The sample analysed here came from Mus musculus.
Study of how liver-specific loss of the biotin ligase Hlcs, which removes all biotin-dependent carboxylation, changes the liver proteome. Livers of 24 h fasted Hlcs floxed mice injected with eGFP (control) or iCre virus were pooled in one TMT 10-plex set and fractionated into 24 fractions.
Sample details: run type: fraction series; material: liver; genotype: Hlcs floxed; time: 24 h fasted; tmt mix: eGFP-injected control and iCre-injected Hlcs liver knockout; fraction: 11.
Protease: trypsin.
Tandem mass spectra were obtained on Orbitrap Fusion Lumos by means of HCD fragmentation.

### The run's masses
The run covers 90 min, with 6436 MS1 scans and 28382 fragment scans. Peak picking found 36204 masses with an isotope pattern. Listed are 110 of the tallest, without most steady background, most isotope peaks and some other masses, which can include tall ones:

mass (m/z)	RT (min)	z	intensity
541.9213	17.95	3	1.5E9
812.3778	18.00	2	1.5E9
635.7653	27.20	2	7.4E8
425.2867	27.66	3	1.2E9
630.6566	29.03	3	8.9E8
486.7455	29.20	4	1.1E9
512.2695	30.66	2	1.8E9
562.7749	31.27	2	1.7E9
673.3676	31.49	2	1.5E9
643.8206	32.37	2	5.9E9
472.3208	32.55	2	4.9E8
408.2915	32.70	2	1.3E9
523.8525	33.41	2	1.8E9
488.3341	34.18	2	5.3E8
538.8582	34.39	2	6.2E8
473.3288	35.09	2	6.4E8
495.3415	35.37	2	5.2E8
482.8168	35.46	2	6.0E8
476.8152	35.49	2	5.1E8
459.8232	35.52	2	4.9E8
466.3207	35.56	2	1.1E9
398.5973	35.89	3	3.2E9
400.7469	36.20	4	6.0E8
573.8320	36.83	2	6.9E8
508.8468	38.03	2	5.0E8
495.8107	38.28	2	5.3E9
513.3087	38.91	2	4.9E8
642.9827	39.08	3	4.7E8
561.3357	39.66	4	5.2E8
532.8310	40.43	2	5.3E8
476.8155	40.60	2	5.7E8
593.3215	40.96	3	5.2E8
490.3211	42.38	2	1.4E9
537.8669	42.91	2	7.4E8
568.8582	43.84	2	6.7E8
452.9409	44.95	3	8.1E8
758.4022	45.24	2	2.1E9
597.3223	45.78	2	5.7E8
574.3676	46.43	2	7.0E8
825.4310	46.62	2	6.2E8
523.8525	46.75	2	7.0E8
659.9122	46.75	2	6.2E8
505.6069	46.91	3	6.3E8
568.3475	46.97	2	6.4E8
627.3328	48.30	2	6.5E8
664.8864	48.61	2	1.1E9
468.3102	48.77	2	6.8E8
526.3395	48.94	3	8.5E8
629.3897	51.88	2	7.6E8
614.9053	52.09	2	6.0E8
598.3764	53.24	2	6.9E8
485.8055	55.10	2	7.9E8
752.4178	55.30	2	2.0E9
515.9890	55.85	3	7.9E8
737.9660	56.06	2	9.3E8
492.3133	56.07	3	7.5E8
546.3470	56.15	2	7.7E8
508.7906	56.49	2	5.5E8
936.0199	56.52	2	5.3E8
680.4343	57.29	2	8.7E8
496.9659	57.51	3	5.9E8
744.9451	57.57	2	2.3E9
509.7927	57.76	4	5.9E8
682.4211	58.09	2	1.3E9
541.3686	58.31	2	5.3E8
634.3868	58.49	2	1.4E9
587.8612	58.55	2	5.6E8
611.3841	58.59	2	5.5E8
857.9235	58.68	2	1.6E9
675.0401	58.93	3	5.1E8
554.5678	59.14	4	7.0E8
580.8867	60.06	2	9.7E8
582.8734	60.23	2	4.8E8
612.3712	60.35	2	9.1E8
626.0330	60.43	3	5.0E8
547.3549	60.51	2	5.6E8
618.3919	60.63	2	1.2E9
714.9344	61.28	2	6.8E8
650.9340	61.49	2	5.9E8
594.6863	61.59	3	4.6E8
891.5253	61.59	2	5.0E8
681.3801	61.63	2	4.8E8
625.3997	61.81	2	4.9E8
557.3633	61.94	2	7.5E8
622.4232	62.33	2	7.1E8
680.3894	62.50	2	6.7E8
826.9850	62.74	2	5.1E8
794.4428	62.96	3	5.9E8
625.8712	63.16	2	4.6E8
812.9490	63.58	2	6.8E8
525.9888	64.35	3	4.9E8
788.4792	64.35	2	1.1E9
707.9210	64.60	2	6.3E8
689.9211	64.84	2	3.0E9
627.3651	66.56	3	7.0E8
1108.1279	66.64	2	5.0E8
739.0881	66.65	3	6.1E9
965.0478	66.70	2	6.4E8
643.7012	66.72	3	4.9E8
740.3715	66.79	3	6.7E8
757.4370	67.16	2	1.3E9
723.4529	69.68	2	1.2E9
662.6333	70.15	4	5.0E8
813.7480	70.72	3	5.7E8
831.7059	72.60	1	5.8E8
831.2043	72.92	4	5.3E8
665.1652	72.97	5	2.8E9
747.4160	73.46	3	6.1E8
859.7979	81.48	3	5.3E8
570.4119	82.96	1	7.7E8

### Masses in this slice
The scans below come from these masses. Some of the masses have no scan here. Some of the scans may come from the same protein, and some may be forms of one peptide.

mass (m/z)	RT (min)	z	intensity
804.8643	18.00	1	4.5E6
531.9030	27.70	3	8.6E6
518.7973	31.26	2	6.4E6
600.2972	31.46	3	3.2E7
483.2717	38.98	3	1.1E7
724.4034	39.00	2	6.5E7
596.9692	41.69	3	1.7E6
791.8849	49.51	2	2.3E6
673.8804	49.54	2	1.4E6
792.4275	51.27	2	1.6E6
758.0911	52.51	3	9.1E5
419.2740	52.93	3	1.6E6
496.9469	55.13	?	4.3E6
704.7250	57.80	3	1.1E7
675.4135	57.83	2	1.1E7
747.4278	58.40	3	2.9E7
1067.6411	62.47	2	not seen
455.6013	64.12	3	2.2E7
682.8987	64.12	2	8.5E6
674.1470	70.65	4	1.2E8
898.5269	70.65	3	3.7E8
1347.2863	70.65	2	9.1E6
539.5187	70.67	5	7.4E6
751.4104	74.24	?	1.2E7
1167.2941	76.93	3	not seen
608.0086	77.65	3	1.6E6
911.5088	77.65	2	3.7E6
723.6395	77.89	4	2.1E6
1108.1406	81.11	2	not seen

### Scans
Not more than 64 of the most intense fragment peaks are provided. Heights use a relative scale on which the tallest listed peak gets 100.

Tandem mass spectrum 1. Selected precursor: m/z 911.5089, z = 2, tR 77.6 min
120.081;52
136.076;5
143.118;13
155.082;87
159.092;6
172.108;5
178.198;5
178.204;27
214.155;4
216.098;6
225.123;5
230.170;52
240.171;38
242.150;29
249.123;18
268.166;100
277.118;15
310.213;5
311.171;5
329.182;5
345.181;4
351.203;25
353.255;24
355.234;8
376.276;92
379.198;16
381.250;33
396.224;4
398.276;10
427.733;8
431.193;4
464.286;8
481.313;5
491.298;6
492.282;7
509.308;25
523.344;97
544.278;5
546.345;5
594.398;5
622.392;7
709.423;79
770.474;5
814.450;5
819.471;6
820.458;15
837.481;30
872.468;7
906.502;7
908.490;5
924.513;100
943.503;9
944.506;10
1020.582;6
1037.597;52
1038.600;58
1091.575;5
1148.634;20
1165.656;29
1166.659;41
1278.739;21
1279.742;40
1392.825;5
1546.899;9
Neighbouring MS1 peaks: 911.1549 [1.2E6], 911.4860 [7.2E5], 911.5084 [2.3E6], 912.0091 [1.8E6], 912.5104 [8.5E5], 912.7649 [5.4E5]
Putative peptide: FEPGILQLSQWFK(tmt)
Conf.: 99%
Source protein: Prostaglandin reductase 2 (Ptgr2, Q8VDQ1)
Peak labels:
- F immonium, 120.081
- int(PG), 155.082
- W immonium, 159.092
- int(LQ-CO), 214.155
- int(SQ), 216.098
- tag ion, 230.170
- int(LQ), 242.150
- a2, 249.123
- int(PGI), 268.166
- b2, 277.118
- int(QLS-H2O), 311.171
- int(QLS), 329.182
- int(ILQ), 355.234
- y1, 376.276
- int(PGIL), 381.250
- b4, 431.193
- int(PGILQ), 509.308
- y2, 523.344
- b5, 544.278
- int(PGILQL), 622.392
- y3, 709.423
- y4-H2O, 819.471
- y4-NH3, 820.458
- y4, 837.481
- y5-H2O, 906.502
- y5, 924.513
- y6, 1037.597
- y6 isotope, 1038.600
- y7-NH3, 1148.634
- y7, 1165.656
- y7 isotope, 1166.659
- y8, 1278.739

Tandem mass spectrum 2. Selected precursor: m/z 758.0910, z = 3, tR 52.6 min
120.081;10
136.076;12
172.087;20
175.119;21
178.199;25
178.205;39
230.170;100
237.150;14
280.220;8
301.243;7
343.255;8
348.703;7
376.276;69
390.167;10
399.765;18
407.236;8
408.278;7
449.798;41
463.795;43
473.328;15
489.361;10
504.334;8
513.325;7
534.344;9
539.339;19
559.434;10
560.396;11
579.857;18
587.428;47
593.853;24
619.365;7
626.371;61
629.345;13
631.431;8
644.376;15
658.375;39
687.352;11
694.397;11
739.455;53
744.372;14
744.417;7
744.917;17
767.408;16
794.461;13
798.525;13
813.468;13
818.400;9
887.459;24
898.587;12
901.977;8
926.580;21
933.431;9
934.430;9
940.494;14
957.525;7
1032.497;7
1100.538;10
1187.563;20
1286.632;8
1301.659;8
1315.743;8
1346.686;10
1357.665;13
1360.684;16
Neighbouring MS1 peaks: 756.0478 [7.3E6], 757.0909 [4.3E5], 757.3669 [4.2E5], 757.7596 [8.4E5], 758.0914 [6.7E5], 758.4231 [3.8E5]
Putative peptide: (tmt)-K(tmt)PNQPYEW(diox)ISYK(tmt)
Conf.: 90%
Source protein: Long-chain-fatty-acid--CoA ligase 1 (Acsl1, P41216)
Peak labels:
- Y immonium, 136.076
- tag ion, 230.170
- y1, 376.276
- int(PYE), 390.167
- b3++, 399.765
- b4++, 463.795
- y2, 539.339
- a1, 559.434
- b1, 587.428
- b6++, 593.853
- y3, 626.371
- b7++, 658.375
- y4, 739.455
- b8++, 767.408
- b3, 798.525
- a4, 898.587
- b4, 926.580
- y5-NH3, 940.494
- y5, 957.525
- b7, 1315.743
- y8, 1346.686

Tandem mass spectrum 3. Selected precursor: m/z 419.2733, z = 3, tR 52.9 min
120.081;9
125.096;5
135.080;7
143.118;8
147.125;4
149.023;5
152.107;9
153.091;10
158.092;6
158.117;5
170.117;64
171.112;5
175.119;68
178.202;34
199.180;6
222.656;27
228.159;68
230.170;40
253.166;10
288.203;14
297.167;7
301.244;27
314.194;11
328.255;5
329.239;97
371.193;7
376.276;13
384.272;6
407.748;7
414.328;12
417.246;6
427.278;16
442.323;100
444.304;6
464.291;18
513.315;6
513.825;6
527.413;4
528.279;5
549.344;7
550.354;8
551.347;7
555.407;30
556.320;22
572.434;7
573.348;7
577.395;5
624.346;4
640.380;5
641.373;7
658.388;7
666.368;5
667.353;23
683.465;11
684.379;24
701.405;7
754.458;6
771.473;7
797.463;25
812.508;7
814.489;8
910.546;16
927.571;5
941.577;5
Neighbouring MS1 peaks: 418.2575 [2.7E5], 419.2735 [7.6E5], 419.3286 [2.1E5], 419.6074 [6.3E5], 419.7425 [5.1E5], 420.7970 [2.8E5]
Putative peptide: (tmt)-VILQELRR
Conf.: 99%
Source protein: Ubiquitin-conjugating enzyme E2 variant 1 (Ube2v1, Q9CZY3) (or a close relative)
Peak labels:
- y1-NH3, 158.092
- y1, 175.119
- y3++, 222.656
- tag ion, 230.170
- a1, 301.244
- y2-NH3, 314.194
- b1, 329.239
- int(LQE), 371.193
- y6++, 407.748
- a2, 414.328
- y3-NH3, 427.278
- b2, 442.323
- y3, 444.304
- y7++, 464.291
- a3, 527.413
- b3, 555.407
- y4-NH3, 556.320
- y4, 573.348
- b4, 683.465
- y5-NH3, 684.379
- y5, 701.405
- y6-NH3, 797.463
- b5, 812.508
- y6, 814.489
- y7-NH3, 910.546
- y7, 927.571

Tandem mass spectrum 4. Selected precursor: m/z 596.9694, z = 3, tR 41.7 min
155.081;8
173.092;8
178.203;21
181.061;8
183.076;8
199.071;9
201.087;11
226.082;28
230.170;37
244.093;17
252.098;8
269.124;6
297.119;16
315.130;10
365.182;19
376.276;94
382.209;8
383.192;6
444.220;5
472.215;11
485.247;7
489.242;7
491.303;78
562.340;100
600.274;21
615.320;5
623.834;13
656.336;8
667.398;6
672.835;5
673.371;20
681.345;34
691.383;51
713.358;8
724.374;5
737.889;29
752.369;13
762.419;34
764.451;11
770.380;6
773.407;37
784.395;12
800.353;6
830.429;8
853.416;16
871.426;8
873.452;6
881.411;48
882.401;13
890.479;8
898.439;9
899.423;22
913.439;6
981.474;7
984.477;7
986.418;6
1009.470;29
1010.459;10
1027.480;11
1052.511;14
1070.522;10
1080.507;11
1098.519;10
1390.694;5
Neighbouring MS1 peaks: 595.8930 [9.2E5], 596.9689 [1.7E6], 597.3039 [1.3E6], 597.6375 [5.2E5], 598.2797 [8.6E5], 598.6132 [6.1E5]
Putative peptide: ENAIDRAEQAEADK(tmt)
Conf.: 50%
Lower-ranked matches: ENALDRAEQAEADK(tmt) (50%)
These differ only by I and L, which have the same mass.
Source protein: Isoform 2 of Tropomyosin beta chain (Tpm2, P58774-2) (or a close relative)
Peak labels for the first candidate:
- int(AE-CO), 173.092
- int(AE-H2O), 183.076
- int(AE), 201.087
- b2-H2O, 226.082
- tag ion, 230.170
- b2, 244.093
- b3-H2O, 297.119
- b3, 315.130
- y1, 376.276
- int(DRAE), 472.215
- int(RAEQ), 485.247
- y2, 491.303
- y3, 562.340
- y9-NH3++, 615.320
- y9++, 623.834
- y10-NH3++, 672.835
- y4-H2O, 673.371
- y10++, 681.345
- y4, 691.383
- y11++, 737.889
- b7-H2O, 752.369
- y5, 762.419
- b7, 770.380
- y12++, 773.407
- y13++, 830.429
- a8, 871.426
- y6-NH3, 873.452
- b8-H2O, 881.411
- b8-NH3, 882.401
- y6, 890.479
- b8, 899.423
- b9-H2O, 1009.470
- b9-NH3, 1010.459
- b9, 1027.480
- a10, 1070.522
- b10-H2O, 1080.507
- b10, 1098.519

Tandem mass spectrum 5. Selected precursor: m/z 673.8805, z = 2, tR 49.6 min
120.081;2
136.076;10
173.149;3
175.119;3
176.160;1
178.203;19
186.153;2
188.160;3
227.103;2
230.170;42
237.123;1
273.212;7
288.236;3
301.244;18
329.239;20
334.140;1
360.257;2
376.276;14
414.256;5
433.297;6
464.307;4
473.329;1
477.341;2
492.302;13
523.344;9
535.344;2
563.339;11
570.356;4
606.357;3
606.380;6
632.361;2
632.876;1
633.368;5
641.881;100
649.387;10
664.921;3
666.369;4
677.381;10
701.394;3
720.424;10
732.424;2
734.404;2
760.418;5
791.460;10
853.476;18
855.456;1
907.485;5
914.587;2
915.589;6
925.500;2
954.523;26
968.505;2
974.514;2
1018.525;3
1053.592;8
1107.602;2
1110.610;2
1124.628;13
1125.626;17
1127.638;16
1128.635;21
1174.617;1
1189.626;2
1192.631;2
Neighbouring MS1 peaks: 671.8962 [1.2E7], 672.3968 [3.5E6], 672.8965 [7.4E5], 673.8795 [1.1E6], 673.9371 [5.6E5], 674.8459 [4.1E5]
Putative peptide: (tmt)-VYANM(ox)FK(tmt)
Conf.: 99%
Source protein: Peptidyl-prolyl cis-trans isomerase FKBP5 (Fkbp5, Q64378)
Peak labels:
- F immonium, 120.081
- Y immonium, 136.076
- tag ion, 230.170
- a1, 301.244
- b1, 329.239
- y1, 376.276
- a2, 464.307
- b2, 492.302
- y2, 523.344
- a3, 535.344
- b3, 563.339
- y3-CH4SO, 606.380
- p-CH4SO++, 641.881
- a4, 649.387
- b4, 677.381
- y4-CH4SO, 720.424
- b5-CH4SO, 760.418
- y5-CH4SO, 791.460
- y5, 855.456
- b6-CH4SO, 907.485
- y6-CH4SO, 954.523
- y6, 1018.525

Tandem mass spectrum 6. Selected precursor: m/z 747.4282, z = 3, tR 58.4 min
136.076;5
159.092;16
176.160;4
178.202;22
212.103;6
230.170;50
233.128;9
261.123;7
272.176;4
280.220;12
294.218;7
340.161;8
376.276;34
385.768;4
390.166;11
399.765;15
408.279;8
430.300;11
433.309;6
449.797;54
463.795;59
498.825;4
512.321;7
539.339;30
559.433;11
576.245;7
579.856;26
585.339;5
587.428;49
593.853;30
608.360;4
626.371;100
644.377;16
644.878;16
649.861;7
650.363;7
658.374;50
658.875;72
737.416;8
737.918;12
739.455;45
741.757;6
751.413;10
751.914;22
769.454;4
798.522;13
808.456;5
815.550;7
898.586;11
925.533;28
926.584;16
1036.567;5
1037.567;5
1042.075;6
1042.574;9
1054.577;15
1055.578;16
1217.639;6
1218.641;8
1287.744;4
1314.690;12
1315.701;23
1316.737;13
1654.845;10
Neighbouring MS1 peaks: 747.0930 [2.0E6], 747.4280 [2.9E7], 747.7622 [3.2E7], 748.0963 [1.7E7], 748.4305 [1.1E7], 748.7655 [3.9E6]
Against scan 2, this peptide measures about 31.99 Da lighter. Recurring here: scan 2's b4, b4++, b6++, b7++, y1, y2, y3 and y4. Moved by the same mass, divided by the ion's charge: that scan's b8++ to 751.413, y5 to 925.533, y8 to 1314.690.
Putative peptide: (tmt)-K(tmt)PNQPYEWISYK(tmt)
Conf.: 99%
Source protein: Long-chain-fatty-acid--CoA ligase 1 (Acsl1, P41216)
Peak labels:
- Y immonium, 136.076
- W immonium, 159.092
- int(PN), 212.103
- tag ion, 230.170
- int(PY-CO), 233.128
- int(PY), 261.123
- b1++, 294.218
- int(PNQ), 340.161
- y1, 376.276
- int(PYE), 390.166
- b3++, 399.765
- b4++, 463.795
- b5++, 512.321
- y2, 539.339
- a1, 559.433
- int(PYEW), 576.245
- b6-NH3++, 585.339
- b1, 587.428
- b6++, 593.853
- y3-H2O, 608.360
- y3, 626.371
- b7-NH3++, 649.861
- b7-NH3++ isotope, 650.363
- b7++, 658.374
- b7++ isotope, 658.875
- y4, 739.455
- p-NH3+++, 741.757
- b8++, 751.413
- b3, 798.522
- a4, 898.586
- y5, 925.533
- b4, 926.584
- y6-H2O, 1036.567
- y6-H2O isotope, 1037.567
- y6, 1054.577
- y6 isotope, 1055.578
- y7, 1217.639
- y7 isotope, 1218.641
- y8, 1314.690

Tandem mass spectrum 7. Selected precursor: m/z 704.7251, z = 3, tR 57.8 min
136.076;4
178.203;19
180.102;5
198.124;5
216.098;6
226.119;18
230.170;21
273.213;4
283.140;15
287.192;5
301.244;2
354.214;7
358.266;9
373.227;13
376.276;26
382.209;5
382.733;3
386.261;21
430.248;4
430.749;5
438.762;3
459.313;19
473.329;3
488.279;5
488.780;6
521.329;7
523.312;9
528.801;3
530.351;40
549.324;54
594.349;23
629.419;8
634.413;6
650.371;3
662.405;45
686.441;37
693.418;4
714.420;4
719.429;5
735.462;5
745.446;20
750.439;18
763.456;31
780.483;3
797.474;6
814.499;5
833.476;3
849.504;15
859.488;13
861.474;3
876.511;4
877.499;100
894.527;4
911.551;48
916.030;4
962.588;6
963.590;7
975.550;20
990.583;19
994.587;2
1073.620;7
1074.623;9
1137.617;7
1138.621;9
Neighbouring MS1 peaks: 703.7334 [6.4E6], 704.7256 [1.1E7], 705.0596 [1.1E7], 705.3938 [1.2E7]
Putative peptide: (tmt)-GVYLTNIM(ox)PQGVAM(ox)K(tmt)
Conf.: 99%
Source protein: a variant or close relative of Na(+)/H(+) exchange regulatory cofactor NHE-RF3 (Pdzk1, Q9JIL4)
Peak labels:
- Y immonium, 136.076
- int(PQ-CO), 198.124
- int(TN), 216.098
- int(PQ), 226.119
- tag ion, 230.170
- int(PQG), 283.140
- b1, 287.192
- a2, 358.266
- y1, 376.276
- int(PQGV), 382.209
- b2, 386.261
- y2-CH4SO, 459.313
- y7++, 488.279
- y7++ isotope, 488.780
- a3, 521.329
- y2, 523.312
- y3-CH4SO, 530.351
- b3, 549.324
- y3, 594.349
- y4-CH4SO, 629.419
- a4, 634.413
- b4, 662.405
- y5-CH4SO, 686.441
- y4, 693.418
- a5, 735.462
- b5-H2O, 745.446
- y5, 750.439
- b5, 763.456
- y6-CH4SO, 814.499
- a6, 849.504
- b6-H2O, 859.488
- y6-NH3, 861.474
- b6, 877.499
- y7-CH4SO, 911.551
- a7, 962.588
- a7 isotope, 963.590
- y7, 975.550
- b7, 990.583
- b8-CH4SO, 1073.620
- b8-CH4SO isotope, 1074.623
- b8, 1137.617

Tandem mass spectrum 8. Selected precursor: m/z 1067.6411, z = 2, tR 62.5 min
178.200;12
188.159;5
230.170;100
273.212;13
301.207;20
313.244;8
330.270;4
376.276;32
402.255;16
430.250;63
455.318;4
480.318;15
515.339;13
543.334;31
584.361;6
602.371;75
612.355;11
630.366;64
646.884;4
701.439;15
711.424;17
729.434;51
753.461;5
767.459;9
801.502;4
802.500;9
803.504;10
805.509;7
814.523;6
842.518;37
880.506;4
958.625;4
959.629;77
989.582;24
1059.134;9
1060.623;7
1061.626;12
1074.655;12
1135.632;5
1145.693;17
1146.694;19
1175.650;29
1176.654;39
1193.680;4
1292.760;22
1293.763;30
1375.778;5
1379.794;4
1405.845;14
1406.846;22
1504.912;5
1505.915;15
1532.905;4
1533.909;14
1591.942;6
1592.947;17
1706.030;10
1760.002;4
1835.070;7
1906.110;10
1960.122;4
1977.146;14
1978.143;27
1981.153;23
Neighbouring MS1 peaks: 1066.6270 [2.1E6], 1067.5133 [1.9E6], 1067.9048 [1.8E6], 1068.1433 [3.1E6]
Putative peptide: (tmt)-AELSVIFADK(tmt)PEK(tmt)
Conf.: 99%
Source protein: Long-chain-fatty-acid--CoA ligase 1 (Acsl1, P41216)
Peak labels:
- tag ion, 230.170
- a1, 273.212
- b1, 301.207
- y1, 376.276
- a2, 402.255
- b2, 430.250
- int(K(tmt)P), 455.318
- a3, 515.339
- b3, 543.334
- y3-H2O, 584.361
- y3, 602.371
- b4-H2O, 612.355
- b4, 630.366
- y7++, 646.884
- a5, 701.439
- b5-H2O, 711.424
- b5, 729.434
- a6, 814.523
- b6, 842.518
- y4, 959.629
- b7, 989.582
- p-NH3++, 1059.134
- b8, 1060.623
- y5, 1074.655
- y6, 1145.693
- y6 isotope, 1146.694
- b9, 1175.650
- b9 isotope, 1176.654
- y7, 1292.760
- y7 isotope, 1293.763
- y8, 1405.845
- y8 isotope, 1406.846
- y9, 1504.912
- b10, 1532.905
- y10, 1591.942

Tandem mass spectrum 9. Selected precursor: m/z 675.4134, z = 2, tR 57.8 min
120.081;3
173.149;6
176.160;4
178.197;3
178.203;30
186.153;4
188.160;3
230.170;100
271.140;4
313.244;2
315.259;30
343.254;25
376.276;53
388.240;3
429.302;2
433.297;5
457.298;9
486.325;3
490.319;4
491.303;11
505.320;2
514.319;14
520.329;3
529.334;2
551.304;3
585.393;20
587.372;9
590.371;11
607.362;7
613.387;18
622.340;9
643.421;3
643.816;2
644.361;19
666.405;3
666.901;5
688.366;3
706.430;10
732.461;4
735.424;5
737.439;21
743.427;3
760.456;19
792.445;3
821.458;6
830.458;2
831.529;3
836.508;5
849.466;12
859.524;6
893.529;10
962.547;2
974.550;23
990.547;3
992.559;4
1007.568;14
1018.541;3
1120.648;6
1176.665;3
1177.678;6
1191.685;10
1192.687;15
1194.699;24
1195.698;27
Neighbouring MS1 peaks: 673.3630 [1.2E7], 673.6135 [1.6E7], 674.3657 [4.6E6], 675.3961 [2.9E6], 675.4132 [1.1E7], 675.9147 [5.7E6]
Putative peptide: (tmt)-INGVFVDK(tmt)
Conf.: 99%
Source protein: Na(+)/H(+) exchange regulatory cofactor NHE-RF3 (Pdzk1, Q9JIL4)
Peak labels:
- F immonium, 120.081
- tag ion, 230.170
- int(NGV), 271.140
- a1, 315.259
- b1, 343.254
- y1, 376.276
- a2, 429.302
- b2, 457.298
- a3, 486.325
- y2, 491.303
- b3, 514.319
- a4, 585.393
- y3, 590.371
- b4, 613.387
- p-H2O++, 666.405
- p-NH3++, 666.901
- a5, 732.461
- y4, 737.439
- b5-NH3, 743.427
- b5, 760.456
- a6, 831.529
- y5, 836.508
- b6, 859.524
- y6, 893.529
- b7, 974.550
- y7-NH3, 990.547
- y7, 1007.568

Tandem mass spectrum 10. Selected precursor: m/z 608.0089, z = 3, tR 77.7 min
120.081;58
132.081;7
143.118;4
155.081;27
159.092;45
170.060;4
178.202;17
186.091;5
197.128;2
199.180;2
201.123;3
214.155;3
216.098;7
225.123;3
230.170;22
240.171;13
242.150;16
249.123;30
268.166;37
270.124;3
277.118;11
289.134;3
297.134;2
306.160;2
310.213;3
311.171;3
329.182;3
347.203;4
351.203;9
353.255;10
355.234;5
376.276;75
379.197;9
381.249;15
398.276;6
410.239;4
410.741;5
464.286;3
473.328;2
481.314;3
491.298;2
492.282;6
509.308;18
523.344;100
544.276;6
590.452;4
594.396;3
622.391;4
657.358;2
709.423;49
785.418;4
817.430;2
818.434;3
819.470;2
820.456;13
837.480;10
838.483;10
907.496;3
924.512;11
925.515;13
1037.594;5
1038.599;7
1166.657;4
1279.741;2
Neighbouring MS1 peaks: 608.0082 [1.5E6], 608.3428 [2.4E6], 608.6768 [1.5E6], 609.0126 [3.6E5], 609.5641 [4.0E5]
The same neutral mass as scan 1, at another charge and at about the same time. Shared peaks include scan 1's b2, b5, y1, y2, y3, y4, y5 and y6.
Putative peptide: FEPGILQLSQWFK(tmt)
Conf.: 99%
Source protein: Prostaglandin reductase 2 (Ptgr2, Q8VDQ1)
Peak labels:
- F immonium, 120.081
- int(PG), 155.081
- W immonium, 159.092
- int(LS), 201.123
- int(LQ-CO), 214.155
- int(SQ), 216.098
- tag ion, 230.170
- int(LQ), 242.150
- a2, 249.123
- int(PGI), 268.166
- b2, 277.118
- int(QLS-H2O), 311.171
- int(QLS), 329.182
- int(ILQ), 355.234
- y1, 376.276
- int(PGIL), 381.249
- int(PGILQ), 509.308
- y2, 523.344
- b5, 544.276
- int(PGILQL), 622.391
- b6, 657.358
- y3, 709.423
- b7, 785.418
- y4-H2O, 819.470
- y4-NH3, 820.456
- y4, 837.480
- y4 isotope, 838.483
- y5, 924.512
- y5 isotope, 925.515
- y6, 1037.594

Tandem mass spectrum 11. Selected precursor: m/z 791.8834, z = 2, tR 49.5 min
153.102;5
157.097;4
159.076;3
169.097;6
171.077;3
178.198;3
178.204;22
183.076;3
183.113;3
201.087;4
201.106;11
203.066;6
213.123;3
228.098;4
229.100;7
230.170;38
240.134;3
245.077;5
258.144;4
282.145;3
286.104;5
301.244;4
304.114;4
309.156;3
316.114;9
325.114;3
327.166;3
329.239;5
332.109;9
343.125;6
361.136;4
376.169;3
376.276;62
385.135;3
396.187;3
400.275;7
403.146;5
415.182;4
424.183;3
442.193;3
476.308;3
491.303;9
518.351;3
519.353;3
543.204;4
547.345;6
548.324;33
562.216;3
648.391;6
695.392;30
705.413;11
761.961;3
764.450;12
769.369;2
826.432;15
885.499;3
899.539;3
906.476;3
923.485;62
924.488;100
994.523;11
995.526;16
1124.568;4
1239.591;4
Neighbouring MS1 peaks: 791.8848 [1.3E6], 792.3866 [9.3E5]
Putative peptide: VGTSDEAPMFGDK(tmt)
Conf.: 99%
Source protein: Peptidyl-prolyl cis-trans isomerase FKBP5 (Fkbp5, Q64378)
Peak labels:
- b2, 157.097
- tag ion, 230.170
- b3-H2O, 240.134
- b3, 258.144
- int(TSD-H2O), 286.104
- int(TSD), 304.114
- int(DEA), 316.114
- b4-H2O, 327.166
- int(SDE), 332.109
- int(GTSD), 361.136
- int(PMF), 376.169
- y1, 376.276
- int(SDEA), 403.146
- b5-H2O, 442.193
- y2, 491.303
- y3, 548.324
- y4, 695.392
- y5, 826.432
- y6, 923.485
- y7, 994.523

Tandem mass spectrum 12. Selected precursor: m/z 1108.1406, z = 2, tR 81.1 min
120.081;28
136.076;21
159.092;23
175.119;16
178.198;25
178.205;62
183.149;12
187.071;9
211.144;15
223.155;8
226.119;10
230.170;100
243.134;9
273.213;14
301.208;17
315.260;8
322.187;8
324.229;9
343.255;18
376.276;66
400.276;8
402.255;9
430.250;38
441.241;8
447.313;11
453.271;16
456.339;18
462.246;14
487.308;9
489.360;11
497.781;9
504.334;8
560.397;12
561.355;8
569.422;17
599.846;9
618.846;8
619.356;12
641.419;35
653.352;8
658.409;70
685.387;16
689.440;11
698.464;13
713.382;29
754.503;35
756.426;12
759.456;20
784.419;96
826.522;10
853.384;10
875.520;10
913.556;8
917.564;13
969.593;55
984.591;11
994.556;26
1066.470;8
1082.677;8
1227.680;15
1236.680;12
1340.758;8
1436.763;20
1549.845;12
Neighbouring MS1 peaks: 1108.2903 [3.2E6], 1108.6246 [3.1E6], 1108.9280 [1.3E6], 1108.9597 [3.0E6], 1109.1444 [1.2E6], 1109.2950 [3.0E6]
Putative peptide: (tmt)-LLLEQSANEIWEAIK(tmt)
Conf.: 99%
Source protein: Ubiquitin-like modifier-activating enzyme ATG7 (Atg7, Q9D906)
Peak labels:
- W immonium, 159.092
- tag ion, 230.170
- a1, 315.260
- b1, 343.255
- y1, 376.276
- b2, 456.339
- y2, 489.360
- y3, 560.397
- b3, 569.422
- y4, 689.440
- b4, 698.464
- b5, 826.522
- y5, 875.520
- b6, 913.556
- b7, 984.591
- b9, 1227.680
- b10, 1340.758

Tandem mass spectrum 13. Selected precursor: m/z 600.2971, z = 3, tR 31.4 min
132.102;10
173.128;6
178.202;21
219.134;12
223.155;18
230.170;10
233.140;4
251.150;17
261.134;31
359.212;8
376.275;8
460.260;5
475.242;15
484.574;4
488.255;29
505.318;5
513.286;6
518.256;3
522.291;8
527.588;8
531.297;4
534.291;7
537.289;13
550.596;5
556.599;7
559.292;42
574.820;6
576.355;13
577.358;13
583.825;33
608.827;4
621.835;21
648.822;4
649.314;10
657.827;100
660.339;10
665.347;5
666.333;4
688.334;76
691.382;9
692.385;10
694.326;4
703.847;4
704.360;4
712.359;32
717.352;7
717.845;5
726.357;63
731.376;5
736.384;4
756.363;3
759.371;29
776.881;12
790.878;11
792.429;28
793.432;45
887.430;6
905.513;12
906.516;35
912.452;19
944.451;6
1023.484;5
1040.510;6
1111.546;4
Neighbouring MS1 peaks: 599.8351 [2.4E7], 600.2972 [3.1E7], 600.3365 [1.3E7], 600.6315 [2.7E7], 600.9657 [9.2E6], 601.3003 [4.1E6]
Putative peptide: (tmt)-EEAEAQGVRDHESL
Conf.: 99%
Source protein: Hepatoma-derived growth factor (Hdgf, P51859)
Peak labels:
- y1, 132.102
- y2, 219.134
- tag ion, 230.170
- b1, 359.212
- a2, 460.260
- b2, 488.255
- a3, 531.297
- b3, 559.292
- b10-H2O++, 648.822
- b10-NH3++, 649.314
- b10++, 657.827
- a4, 660.339
- b4, 688.334
- b11-H2O++, 717.352
- b11-NH3++, 717.845
- b11++, 726.357
- a5, 731.376
- y6, 756.363
- b5, 759.371
- b12++, 790.878
- b6, 887.430
- y8, 912.452
- b7, 944.451
- y9-NH3, 1023.484
- y9, 1040.510
- y10, 1111.546

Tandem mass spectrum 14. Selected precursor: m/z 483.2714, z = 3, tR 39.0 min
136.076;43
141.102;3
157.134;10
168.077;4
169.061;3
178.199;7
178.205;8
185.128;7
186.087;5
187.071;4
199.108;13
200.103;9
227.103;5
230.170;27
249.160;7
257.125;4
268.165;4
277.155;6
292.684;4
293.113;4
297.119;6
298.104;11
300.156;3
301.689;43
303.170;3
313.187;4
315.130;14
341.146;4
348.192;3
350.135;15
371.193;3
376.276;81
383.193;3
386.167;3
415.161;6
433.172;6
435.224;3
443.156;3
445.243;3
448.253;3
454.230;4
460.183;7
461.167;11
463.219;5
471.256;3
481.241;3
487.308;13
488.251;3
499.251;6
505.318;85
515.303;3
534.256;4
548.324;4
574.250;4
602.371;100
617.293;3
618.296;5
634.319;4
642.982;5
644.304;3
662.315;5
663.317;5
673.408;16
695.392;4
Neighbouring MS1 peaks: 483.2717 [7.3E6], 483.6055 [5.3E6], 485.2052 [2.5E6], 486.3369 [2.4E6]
Putative peptide: LAQGEYIAPEK(tmt)
Conf.: 99%
Source protein: Long-chain-fatty-acid--CoA ligase 1 (Acsl1, P41216) (or a close relative)
Peak labels:
- Y immonium, 136.076
- a2, 157.134
- int(GE-H2O), 169.061
- b2, 185.128
- int(QG), 186.087
- int(GE), 187.071
- int(PE-CO), 199.108
- int(AQ), 200.103
- int(PE), 227.103
- tag ion, 230.170
- int(YI-CO), 249.160
- int(AQG), 257.125
- int(YI), 277.155
- y3-H2O++, 292.684
- int(EY), 293.113
- int(QGE-H2O), 297.119
- y3++, 301.689
- b3, 313.187
- int(QGE), 315.130
- int(YIA), 348.192
- int(GEY), 350.135
- y1, 376.276
- int(AQGE), 386.167
- int(YIAP), 445.243
- int(GEYI), 463.219
- a5, 471.256
- b5-H2O, 481.241
- y2-H2O, 487.308
- b5, 499.251
- y2, 505.318
- y3, 602.371
- a6, 634.319
- b6-H2O, 644.304
- b6, 662.315
- y4, 673.408

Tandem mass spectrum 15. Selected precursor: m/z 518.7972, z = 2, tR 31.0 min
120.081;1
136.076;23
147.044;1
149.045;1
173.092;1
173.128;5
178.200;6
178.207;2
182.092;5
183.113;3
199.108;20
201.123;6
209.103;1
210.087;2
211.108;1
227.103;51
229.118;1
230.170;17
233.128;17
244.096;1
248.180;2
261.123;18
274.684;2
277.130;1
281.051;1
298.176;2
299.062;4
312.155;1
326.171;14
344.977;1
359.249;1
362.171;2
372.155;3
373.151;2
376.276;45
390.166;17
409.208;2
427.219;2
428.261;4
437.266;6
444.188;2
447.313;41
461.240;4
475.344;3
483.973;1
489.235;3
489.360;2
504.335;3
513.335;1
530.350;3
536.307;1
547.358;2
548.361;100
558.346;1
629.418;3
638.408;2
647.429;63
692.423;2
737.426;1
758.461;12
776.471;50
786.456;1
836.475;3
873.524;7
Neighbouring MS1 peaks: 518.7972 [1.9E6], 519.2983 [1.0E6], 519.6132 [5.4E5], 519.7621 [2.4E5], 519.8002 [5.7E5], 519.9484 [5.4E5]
Putative peptide: YPEVTAK(tmt)
Conf.: 99%
Source protein: Cytochrome P450 2C70 (Cyp2c70, Q91W64)
Peak labels:
- Y immonium, 136.076
- int(TA), 173.092
- int(VT-CO), 173.128
- int(VT-H2O), 183.113
- int(PE-CO), 199.108
- int(VT), 201.123
- int(EV-H2O), 211.108
- int(PE), 227.103
- int(EV), 229.118
- tag ion, 230.170
- a2, 233.128
- b2, 261.123
- int(PEV), 326.171
- y1-NH3, 359.249
- a3, 362.171
- b3-H2O, 372.155
- y1, 376.276
- b3, 390.166
- int(PEVT), 427.219
- y6-H2O++, 428.261
- y6++, 437.266
- y2, 447.313
- a4, 461.240
- b4, 489.235
- y3-H2O, 530.350
- y3, 548.361
- y4-H2O, 629.418
- y4, 647.429
- y5-H2O, 758.461
- y5, 776.471
- y6, 873.524

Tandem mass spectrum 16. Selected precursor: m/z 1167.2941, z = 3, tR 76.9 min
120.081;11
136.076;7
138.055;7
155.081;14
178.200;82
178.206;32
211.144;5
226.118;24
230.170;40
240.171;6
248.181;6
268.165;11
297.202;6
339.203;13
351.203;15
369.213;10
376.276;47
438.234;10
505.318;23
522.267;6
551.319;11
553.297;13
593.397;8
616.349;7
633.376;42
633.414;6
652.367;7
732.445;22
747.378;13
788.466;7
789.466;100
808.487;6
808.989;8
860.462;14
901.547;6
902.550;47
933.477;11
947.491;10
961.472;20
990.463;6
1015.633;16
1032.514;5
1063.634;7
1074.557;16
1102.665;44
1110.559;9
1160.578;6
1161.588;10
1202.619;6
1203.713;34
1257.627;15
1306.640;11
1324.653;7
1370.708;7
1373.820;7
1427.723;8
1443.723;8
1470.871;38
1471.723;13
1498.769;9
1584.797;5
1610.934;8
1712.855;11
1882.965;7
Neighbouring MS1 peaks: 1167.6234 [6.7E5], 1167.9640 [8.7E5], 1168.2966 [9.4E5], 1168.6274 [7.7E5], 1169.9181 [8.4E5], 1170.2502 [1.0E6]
Putative peptide: VDPQLVDGHLSYFLGAIGM(ox)PGLTSLIGVQEK(tmt)
Conf.: 98%
Source protein: Prostaglandin reductase 2 (Ptgr2, Q8VDQ1)
Peak labels:
- F immonium, 120.081
- Y immonium, 136.076
- int(PG), 155.081
- int(PQ), 226.118
- tag ion, 230.170
- int(PGL), 268.165
- int(PQL), 339.203
- int(PGLT), 369.213
- y1, 376.276
- y2, 505.318
- b5, 553.297
- y3-NH3, 616.349
- y3, 633.376
- b6, 652.367
- y4, 732.445
- y5, 789.466
- y6, 902.550
- b18-NH3++, 933.477
- b9, 961.472
- y7, 1015.633
- b10, 1074.557
- y8, 1102.665
- b11, 1161.588
- y9, 1203.713
- b12-H2O, 1306.640
- b12, 1324.653
- y11, 1373.820
- a13, 1443.723
- y12, 1470.871
- b13, 1471.723
- b14, 1584.797
- y14-CH4SO, 1610.934
- b16, 1712.855
- b18, 1882.965

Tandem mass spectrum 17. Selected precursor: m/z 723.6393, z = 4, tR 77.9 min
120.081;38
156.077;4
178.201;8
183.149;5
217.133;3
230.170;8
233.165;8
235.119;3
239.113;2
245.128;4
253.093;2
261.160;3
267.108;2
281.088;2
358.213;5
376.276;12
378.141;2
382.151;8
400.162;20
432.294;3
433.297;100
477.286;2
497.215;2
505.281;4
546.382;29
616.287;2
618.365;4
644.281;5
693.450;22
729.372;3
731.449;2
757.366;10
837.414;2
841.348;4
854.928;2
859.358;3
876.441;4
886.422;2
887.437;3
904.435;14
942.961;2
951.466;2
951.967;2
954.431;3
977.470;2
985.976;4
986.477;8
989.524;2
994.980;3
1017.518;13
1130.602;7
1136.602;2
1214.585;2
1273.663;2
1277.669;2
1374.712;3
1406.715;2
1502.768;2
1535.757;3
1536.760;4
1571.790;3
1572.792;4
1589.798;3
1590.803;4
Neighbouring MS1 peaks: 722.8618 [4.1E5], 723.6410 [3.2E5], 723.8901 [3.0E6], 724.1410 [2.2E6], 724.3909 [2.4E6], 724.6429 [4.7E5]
Putative peptide: FDHPFLFIIFEEHTQSPIFLGK(tmt)
Conf.: 99%
Source protein: Alpha-1-antitrypsin 1-1 (Serpina1a, P07758)
Peak labels:
- F immonium, 120.081
- int(PF-CO), 217.133
- tag ion, 230.170
- int(FL-CO), 233.165
- int(HP), 235.119
- int(HT), 239.113
- int(PF), 245.128
- int(DH), 253.093
- int(FL), 261.160
- int(EH), 267.108
- int(PFL), 358.213
- y1, 376.276
- b3-H2O, 382.151
- b3, 400.162
- y2, 433.297
- b4, 497.215
- int(PFLF), 505.281
- y3, 546.382
- a5, 616.287
- int(PFLFI), 618.365
- b5, 644.281
- y4, 693.450
- a6, 729.372
- int(PFLFII), 731.449
- b6, 757.366
- a7, 876.441
- b7-H2O, 886.422
- b14++, 887.437
- b7, 904.435
- b15-NH3++, 942.961
- b15++, 951.466
- b15++ isotope, 951.967
- b16-H2O++, 985.976
- b16-NH3++, 986.477
- a8, 989.524
- b16++, 994.980
- b8, 1017.518
- b9, 1130.602
- b10, 1277.669
- b11, 1406.715
- b12, 1535.757
- b12 isotope, 1536.760

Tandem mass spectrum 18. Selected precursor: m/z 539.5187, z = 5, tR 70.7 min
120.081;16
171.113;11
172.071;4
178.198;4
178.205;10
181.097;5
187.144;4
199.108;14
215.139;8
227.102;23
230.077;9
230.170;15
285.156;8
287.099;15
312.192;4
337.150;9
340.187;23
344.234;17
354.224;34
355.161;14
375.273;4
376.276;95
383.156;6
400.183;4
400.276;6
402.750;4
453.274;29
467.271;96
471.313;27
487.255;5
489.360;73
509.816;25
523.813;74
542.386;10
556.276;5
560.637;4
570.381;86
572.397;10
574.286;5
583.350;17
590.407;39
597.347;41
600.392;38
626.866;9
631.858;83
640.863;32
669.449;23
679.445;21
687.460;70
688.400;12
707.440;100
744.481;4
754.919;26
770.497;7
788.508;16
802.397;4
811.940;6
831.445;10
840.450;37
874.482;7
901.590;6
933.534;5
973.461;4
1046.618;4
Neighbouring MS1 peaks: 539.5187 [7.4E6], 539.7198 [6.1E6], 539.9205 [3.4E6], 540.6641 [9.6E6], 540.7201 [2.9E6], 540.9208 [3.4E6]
Putative peptide: (tmt)-GIAVHPELFSIDNGLLTPTLK(tmt)
Conf.: 99%
Source protein: Long-chain-fatty-acid--CoA ligase 1 (Acsl1, P41216)
Peak labels:
- F immonium, 120.081
- int(AV), 171.113
- int(NG), 172.071
- int(TP-H2O), 181.097
- int(LT-CO), 187.144
- int(TP), 199.108
- int(LT), 215.139
- int(PE), 227.102
- int(DN), 230.077
- tag ion, 230.170
- int(NGL), 285.156
- int(DNG), 287.099
- int(LTP), 312.192
- int(PEL), 340.187
- y4++, 344.234
- b5++, 354.224
- y1, 376.276
- int(IDNG), 400.183
- b2, 400.276
- b6++, 402.750
- b7++, 467.271
- b3, 471.313
- int(PELF), 487.255
- y2, 489.360
- b8++, 523.813
- a4, 542.386
- b4, 570.381
- y3-H2O, 572.397
- int(PELFS), 574.286
- y3, 590.407
- b9++, 597.347
- b10-H2O++, 631.858
- b10++, 640.863
- y4-H2O, 669.449
- a5, 679.445
- y4, 687.460
- b11-H2O++, 688.400
- b5, 707.440
- b12++, 754.919
- y5-H2O, 770.497
- y5, 788.508
- b13++, 811.940
- b14-H2O++, 831.445
- b14++, 840.450
- y6, 901.590
- b7, 933.534
- b8, 1046.618

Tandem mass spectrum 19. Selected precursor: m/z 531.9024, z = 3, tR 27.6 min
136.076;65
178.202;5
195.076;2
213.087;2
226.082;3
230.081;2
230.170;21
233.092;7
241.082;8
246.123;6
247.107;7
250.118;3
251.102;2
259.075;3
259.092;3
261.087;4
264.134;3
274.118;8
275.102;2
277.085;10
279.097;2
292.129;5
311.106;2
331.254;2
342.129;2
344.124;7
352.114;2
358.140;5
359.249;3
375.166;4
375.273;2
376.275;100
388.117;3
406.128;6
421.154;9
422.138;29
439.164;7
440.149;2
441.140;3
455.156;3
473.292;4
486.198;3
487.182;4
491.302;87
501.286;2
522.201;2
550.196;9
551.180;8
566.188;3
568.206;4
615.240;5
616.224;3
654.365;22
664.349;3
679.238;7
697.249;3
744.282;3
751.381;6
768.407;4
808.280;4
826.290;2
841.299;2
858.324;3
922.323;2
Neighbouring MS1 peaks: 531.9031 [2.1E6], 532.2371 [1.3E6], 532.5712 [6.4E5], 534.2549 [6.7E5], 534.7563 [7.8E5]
Putative peptide: QYM(ox)EEENYDK(tmt)
Conf.: 99%
Source protein: Mitochondrial import receptor subunit TOM70 (Tomm70, Q9CZW5)
Peak labels:
- Y immonium, 136.076
- tag ion, 230.170
- int(EE-H2O), 241.082
- int(YD-CO), 251.102
- int(M(ox)E-H2O), 259.075
- int(EE), 259.092
- a2, 264.134
- b2-H2O, 274.118
- b2-NH3, 275.102
- int(M(ox)E), 277.085
- int(YD), 279.097
- b2, 292.129
- int(YM(ox)), 311.106
- y1-NH3, 359.249
- b3-CH4SO, 375.166
- y1, 376.275
- int(M(ox)EE-H2O), 388.117
- int(M(ox)EE), 406.128
- b3-H2O, 421.154
- b3-NH3, 422.138
- b3, 439.164
- int(YM(ox)E), 440.149
- y2-H2O, 473.292
- y2, 491.302
- b4-H2O, 550.196
- b4-NH3, 551.180
- b4, 568.206
- y3, 654.365
- b5-H2O, 679.238
- b5, 697.249
- y4-NH3, 751.381
- y4, 768.407
- b6-H2O, 808.280
- b6, 826.290
- b7-H2O, 922.323

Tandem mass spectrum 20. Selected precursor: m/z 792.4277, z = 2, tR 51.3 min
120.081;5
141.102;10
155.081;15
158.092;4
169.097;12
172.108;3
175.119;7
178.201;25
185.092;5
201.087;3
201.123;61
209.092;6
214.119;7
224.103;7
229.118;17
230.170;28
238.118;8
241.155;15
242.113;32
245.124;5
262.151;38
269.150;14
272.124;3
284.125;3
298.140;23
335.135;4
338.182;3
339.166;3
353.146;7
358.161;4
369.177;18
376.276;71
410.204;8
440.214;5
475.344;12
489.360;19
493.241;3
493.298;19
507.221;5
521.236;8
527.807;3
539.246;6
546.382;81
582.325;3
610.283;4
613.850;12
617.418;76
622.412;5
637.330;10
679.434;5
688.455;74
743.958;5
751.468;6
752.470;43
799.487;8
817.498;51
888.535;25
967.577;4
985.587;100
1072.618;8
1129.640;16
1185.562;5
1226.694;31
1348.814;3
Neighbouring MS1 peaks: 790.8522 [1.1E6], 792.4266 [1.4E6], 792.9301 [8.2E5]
Putative peptide: DIEPGSPAEAAGLK(tmt)
Conf.: 99%
Source protein: Na(+)/H(+) exchange regulatory cofactor NHE-RF3 (Pdzk1, Q9JIL4)
Peak labels:
- int(PA-CO), 141.102
- int(PG), 155.081
- int(PA), 169.097
- int(SP), 185.092
- int(AE), 201.087
- a2, 201.123
- int(PGS-H2O), 224.103
- b2, 229.118
- tag ion, 230.170
- int(PGS), 242.113
- int(AEA), 272.124
- int(EPG), 284.125
- int(PAE), 298.140
- int(PGSP), 339.166
- b3, 358.161
- int(PAEA), 369.177
- y1, 376.276
- int(PGSPA), 410.204
- int(PAEAA), 440.214
- y2, 489.360
- y8++, 493.298
- y9-H2O++, 527.807
- int(PGSPAE), 539.246
- y3, 546.382
- y11++, 613.850
- y4, 617.418
- y5, 688.455
- y6-H2O, 799.487
- y6, 817.498
- y7, 888.535
- y8-H2O, 967.577
- y8, 985.587
- y9, 1072.618
- y10, 1129.640
- y11, 1226.694

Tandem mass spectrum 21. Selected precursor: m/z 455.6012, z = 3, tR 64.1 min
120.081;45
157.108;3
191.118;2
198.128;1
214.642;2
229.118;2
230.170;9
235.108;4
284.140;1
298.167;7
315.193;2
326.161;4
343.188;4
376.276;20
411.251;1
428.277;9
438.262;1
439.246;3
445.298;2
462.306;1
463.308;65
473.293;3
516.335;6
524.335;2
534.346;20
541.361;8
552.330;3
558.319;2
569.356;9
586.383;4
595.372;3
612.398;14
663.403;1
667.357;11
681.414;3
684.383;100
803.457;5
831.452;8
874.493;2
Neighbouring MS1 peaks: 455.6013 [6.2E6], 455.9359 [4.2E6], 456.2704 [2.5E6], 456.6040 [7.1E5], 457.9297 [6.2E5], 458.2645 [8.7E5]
Putative peptide: RWLLDFASK(tmt)
Conf.: 99%
Source protein: Long-chain-fatty-acid--CoA ligase 1 (Acsl1, P41216)
Peak labels:
- F immonium, 120.081
- int(LD), 229.118
- tag ion, 230.170
- a2, 315.193
- b2-NH3, 326.161
- b2, 343.188
- y1, 376.276
- a3, 428.277
- b3-H2O, 438.262
- b3-NH3, 439.246
- y2-H2O, 445.298
- y2, 463.308
- y3-H2O, 516.335
- y3, 534.346
- a4, 541.361
- b4-NH3, 552.330
- b4, 569.356
- y4-H2O, 663.403
- b5-NH3, 667.357
- y4, 681.414
- b5, 684.383
- a6, 803.457
- b6, 831.452

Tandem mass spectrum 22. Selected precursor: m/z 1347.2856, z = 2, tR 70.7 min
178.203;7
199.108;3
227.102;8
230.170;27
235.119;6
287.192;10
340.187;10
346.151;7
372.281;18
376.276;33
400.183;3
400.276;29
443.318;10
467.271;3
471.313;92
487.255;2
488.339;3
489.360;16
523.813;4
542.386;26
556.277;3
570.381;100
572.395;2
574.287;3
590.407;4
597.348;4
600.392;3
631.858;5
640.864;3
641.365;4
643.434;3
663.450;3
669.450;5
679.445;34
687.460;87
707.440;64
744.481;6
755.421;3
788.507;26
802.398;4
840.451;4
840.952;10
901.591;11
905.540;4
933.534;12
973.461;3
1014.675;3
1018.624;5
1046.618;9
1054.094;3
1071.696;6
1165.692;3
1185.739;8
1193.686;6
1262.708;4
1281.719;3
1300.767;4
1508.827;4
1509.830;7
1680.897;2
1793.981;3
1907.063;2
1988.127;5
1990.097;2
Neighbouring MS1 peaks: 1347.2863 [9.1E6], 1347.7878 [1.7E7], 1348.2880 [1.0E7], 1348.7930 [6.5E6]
The same neutral mass as scan 18, at another charge and at about the same time. The peaks in common include that scan's b10++, b14++, y1, y2, y3, y4, y5 and y6.
Putative peptide: (tmt)-GIAVHPELFSIDNGLLTPTLK(tmt)
Conf.: 99%
Source protein: Long-chain-fatty-acid--CoA ligase 1 (Acsl1, P41216)
Peak labels:
- int(TP), 199.108
- int(PE), 227.102
- tag ion, 230.170
- int(HP), 235.119
- b1, 287.192
- int(PEL), 340.187
- a2, 372.281
- y1, 376.276
- int(IDNG), 400.183
- b2, 400.276
- a3, 443.318
- b3, 471.313
- int(PELF), 487.255
- y2, 489.360
- a4, 542.386
- b4, 570.381
- y3-H2O, 572.395
- int(PELFS), 574.287
- y3, 590.407
- b10-H2O++, 631.858
- b10++, 640.864
- b10++ isotope, 641.365
- y4-H2O, 669.450
- a5, 679.445
- y4, 687.460
- b5, 707.440
- y5, 788.507
- b14++, 840.451
- y6, 901.591
- a7, 905.540
- b7, 933.534
- y7, 1014.675
- a8, 1018.624
- b8, 1046.618
- y17-NH3++, 1054.094
- y8, 1071.696
- a9, 1165.692
- y9, 1185.739
- b9, 1193.686
- b10-H2O, 1262.708
- y10, 1300.767
- b12, 1508.827
- b12 isotope, 1509.830
- b17-NH3, 1990.097

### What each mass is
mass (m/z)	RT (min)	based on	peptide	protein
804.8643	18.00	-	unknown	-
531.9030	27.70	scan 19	QYM(ox)EEENYDK(tmt)	Tomm70
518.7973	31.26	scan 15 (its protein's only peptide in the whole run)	YPEVTAK(tmt)	Cyp2c70 (rests on one peptide)
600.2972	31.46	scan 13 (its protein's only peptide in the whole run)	(tmt)-EEAEAQGVRDHESL	Hdgf (rests on one peptide)
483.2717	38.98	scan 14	LAQGEYIAPEK(tmt)	Acsl1 (or a close relative)
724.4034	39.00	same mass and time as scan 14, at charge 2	LAQGEYIAPEK(tmt)	Acsl1 (or a close relative)
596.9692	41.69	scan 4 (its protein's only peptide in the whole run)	ENAIDRAEQAEADK(tmt) (I or L uncertain)	Tpm2 (or a close relative) (rests on one peptide)
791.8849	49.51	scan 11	VGTSDEAPMFGDK(tmt)	Fkbp5
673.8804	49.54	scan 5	(tmt)-VYANM(ox)FK(tmt)	Fkbp5
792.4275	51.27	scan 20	DIEPGSPAEAAGLK(tmt)	Pdzk1
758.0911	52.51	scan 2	(tmt)-K(tmt)PNQPYEW(diox)ISYK(tmt)	Acsl1
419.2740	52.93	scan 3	(tmt)-VILQELRR	Ube2v1 (or a close relative)
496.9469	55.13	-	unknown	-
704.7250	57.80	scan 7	(tmt)-GVYLTNIM(ox)PQGVAM(ox)K(tmt)	a variant or close relative of Pdzk1
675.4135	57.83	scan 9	(tmt)-INGVFVDK(tmt)	Pdzk1
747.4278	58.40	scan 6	(tmt)-K(tmt)PNQPYEWISYK(tmt)	Acsl1
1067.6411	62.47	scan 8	(tmt)-AELSVIFADK(tmt)PEK(tmt)	Acsl1
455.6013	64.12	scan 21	RWLLDFASK(tmt)	Acsl1
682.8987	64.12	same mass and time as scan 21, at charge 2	RWLLDFASK(tmt)	Acsl1
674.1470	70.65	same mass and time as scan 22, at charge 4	(tmt)-GIAVHPELFSIDNGLLTPTLK(tmt)	Acsl1
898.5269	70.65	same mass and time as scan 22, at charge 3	(tmt)-GIAVHPELFSIDNGLLTPTLK(tmt)	Acsl1
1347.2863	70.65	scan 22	(tmt)-GIAVHPELFSIDNGLLTPTLK(tmt)	Acsl1
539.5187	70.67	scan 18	(tmt)-GIAVHPELFSIDNGLLTPTLK(tmt)	Acsl1
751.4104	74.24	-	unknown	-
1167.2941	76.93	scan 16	VDPQLVDGHLSYFLGAIGM(ox)PGLTSLIGVQEK(tmt)	Ptgr2
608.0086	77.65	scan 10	FEPGILQLSQWFK(tmt)	Ptgr2
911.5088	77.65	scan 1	FEPGILQLSQWFK(tmt)	Ptgr2
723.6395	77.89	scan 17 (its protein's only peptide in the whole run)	FDHPFLFIIFEEHTQSPIFLGK(tmt)	Serpina1a (rests on one peptide)
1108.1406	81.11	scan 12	(tmt)-LLLEQSANEIWEAIK(tmt)	Atg7

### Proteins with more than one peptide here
- Scans 1, 10 and 16: 2 peptides of Prostaglandin reductase 2 (Ptgr2, Q8VDQ1). These scans cover residues 117-147 and 296-308 of its 351 residues.
- Scans 2, 6, 8, 14, 18, 21 and 22: 5 peptides of Long-chain-fatty-acid--CoA ligase 1 (Acsl1, P41216). These scans cover residues 114-125, 194-206, 388-396, 563-573 and 656-676 of its 699 residues. 1 of the peptides could also come from a close relative.
- Scans 5 and 11: 2 peptides of Peptidyl-prolyl cis-trans isomerase FKBP5 (Fkbp5, Q64378). These scans cover residues 40-52 and 408-414 of its 456 residues.
- Scans 7, 9 and 20: 3 peptides of Na(+)/H(+) exchange regulatory cofactor NHE-RF3 (Pdzk1, Q9JIL4) or of its close relatives.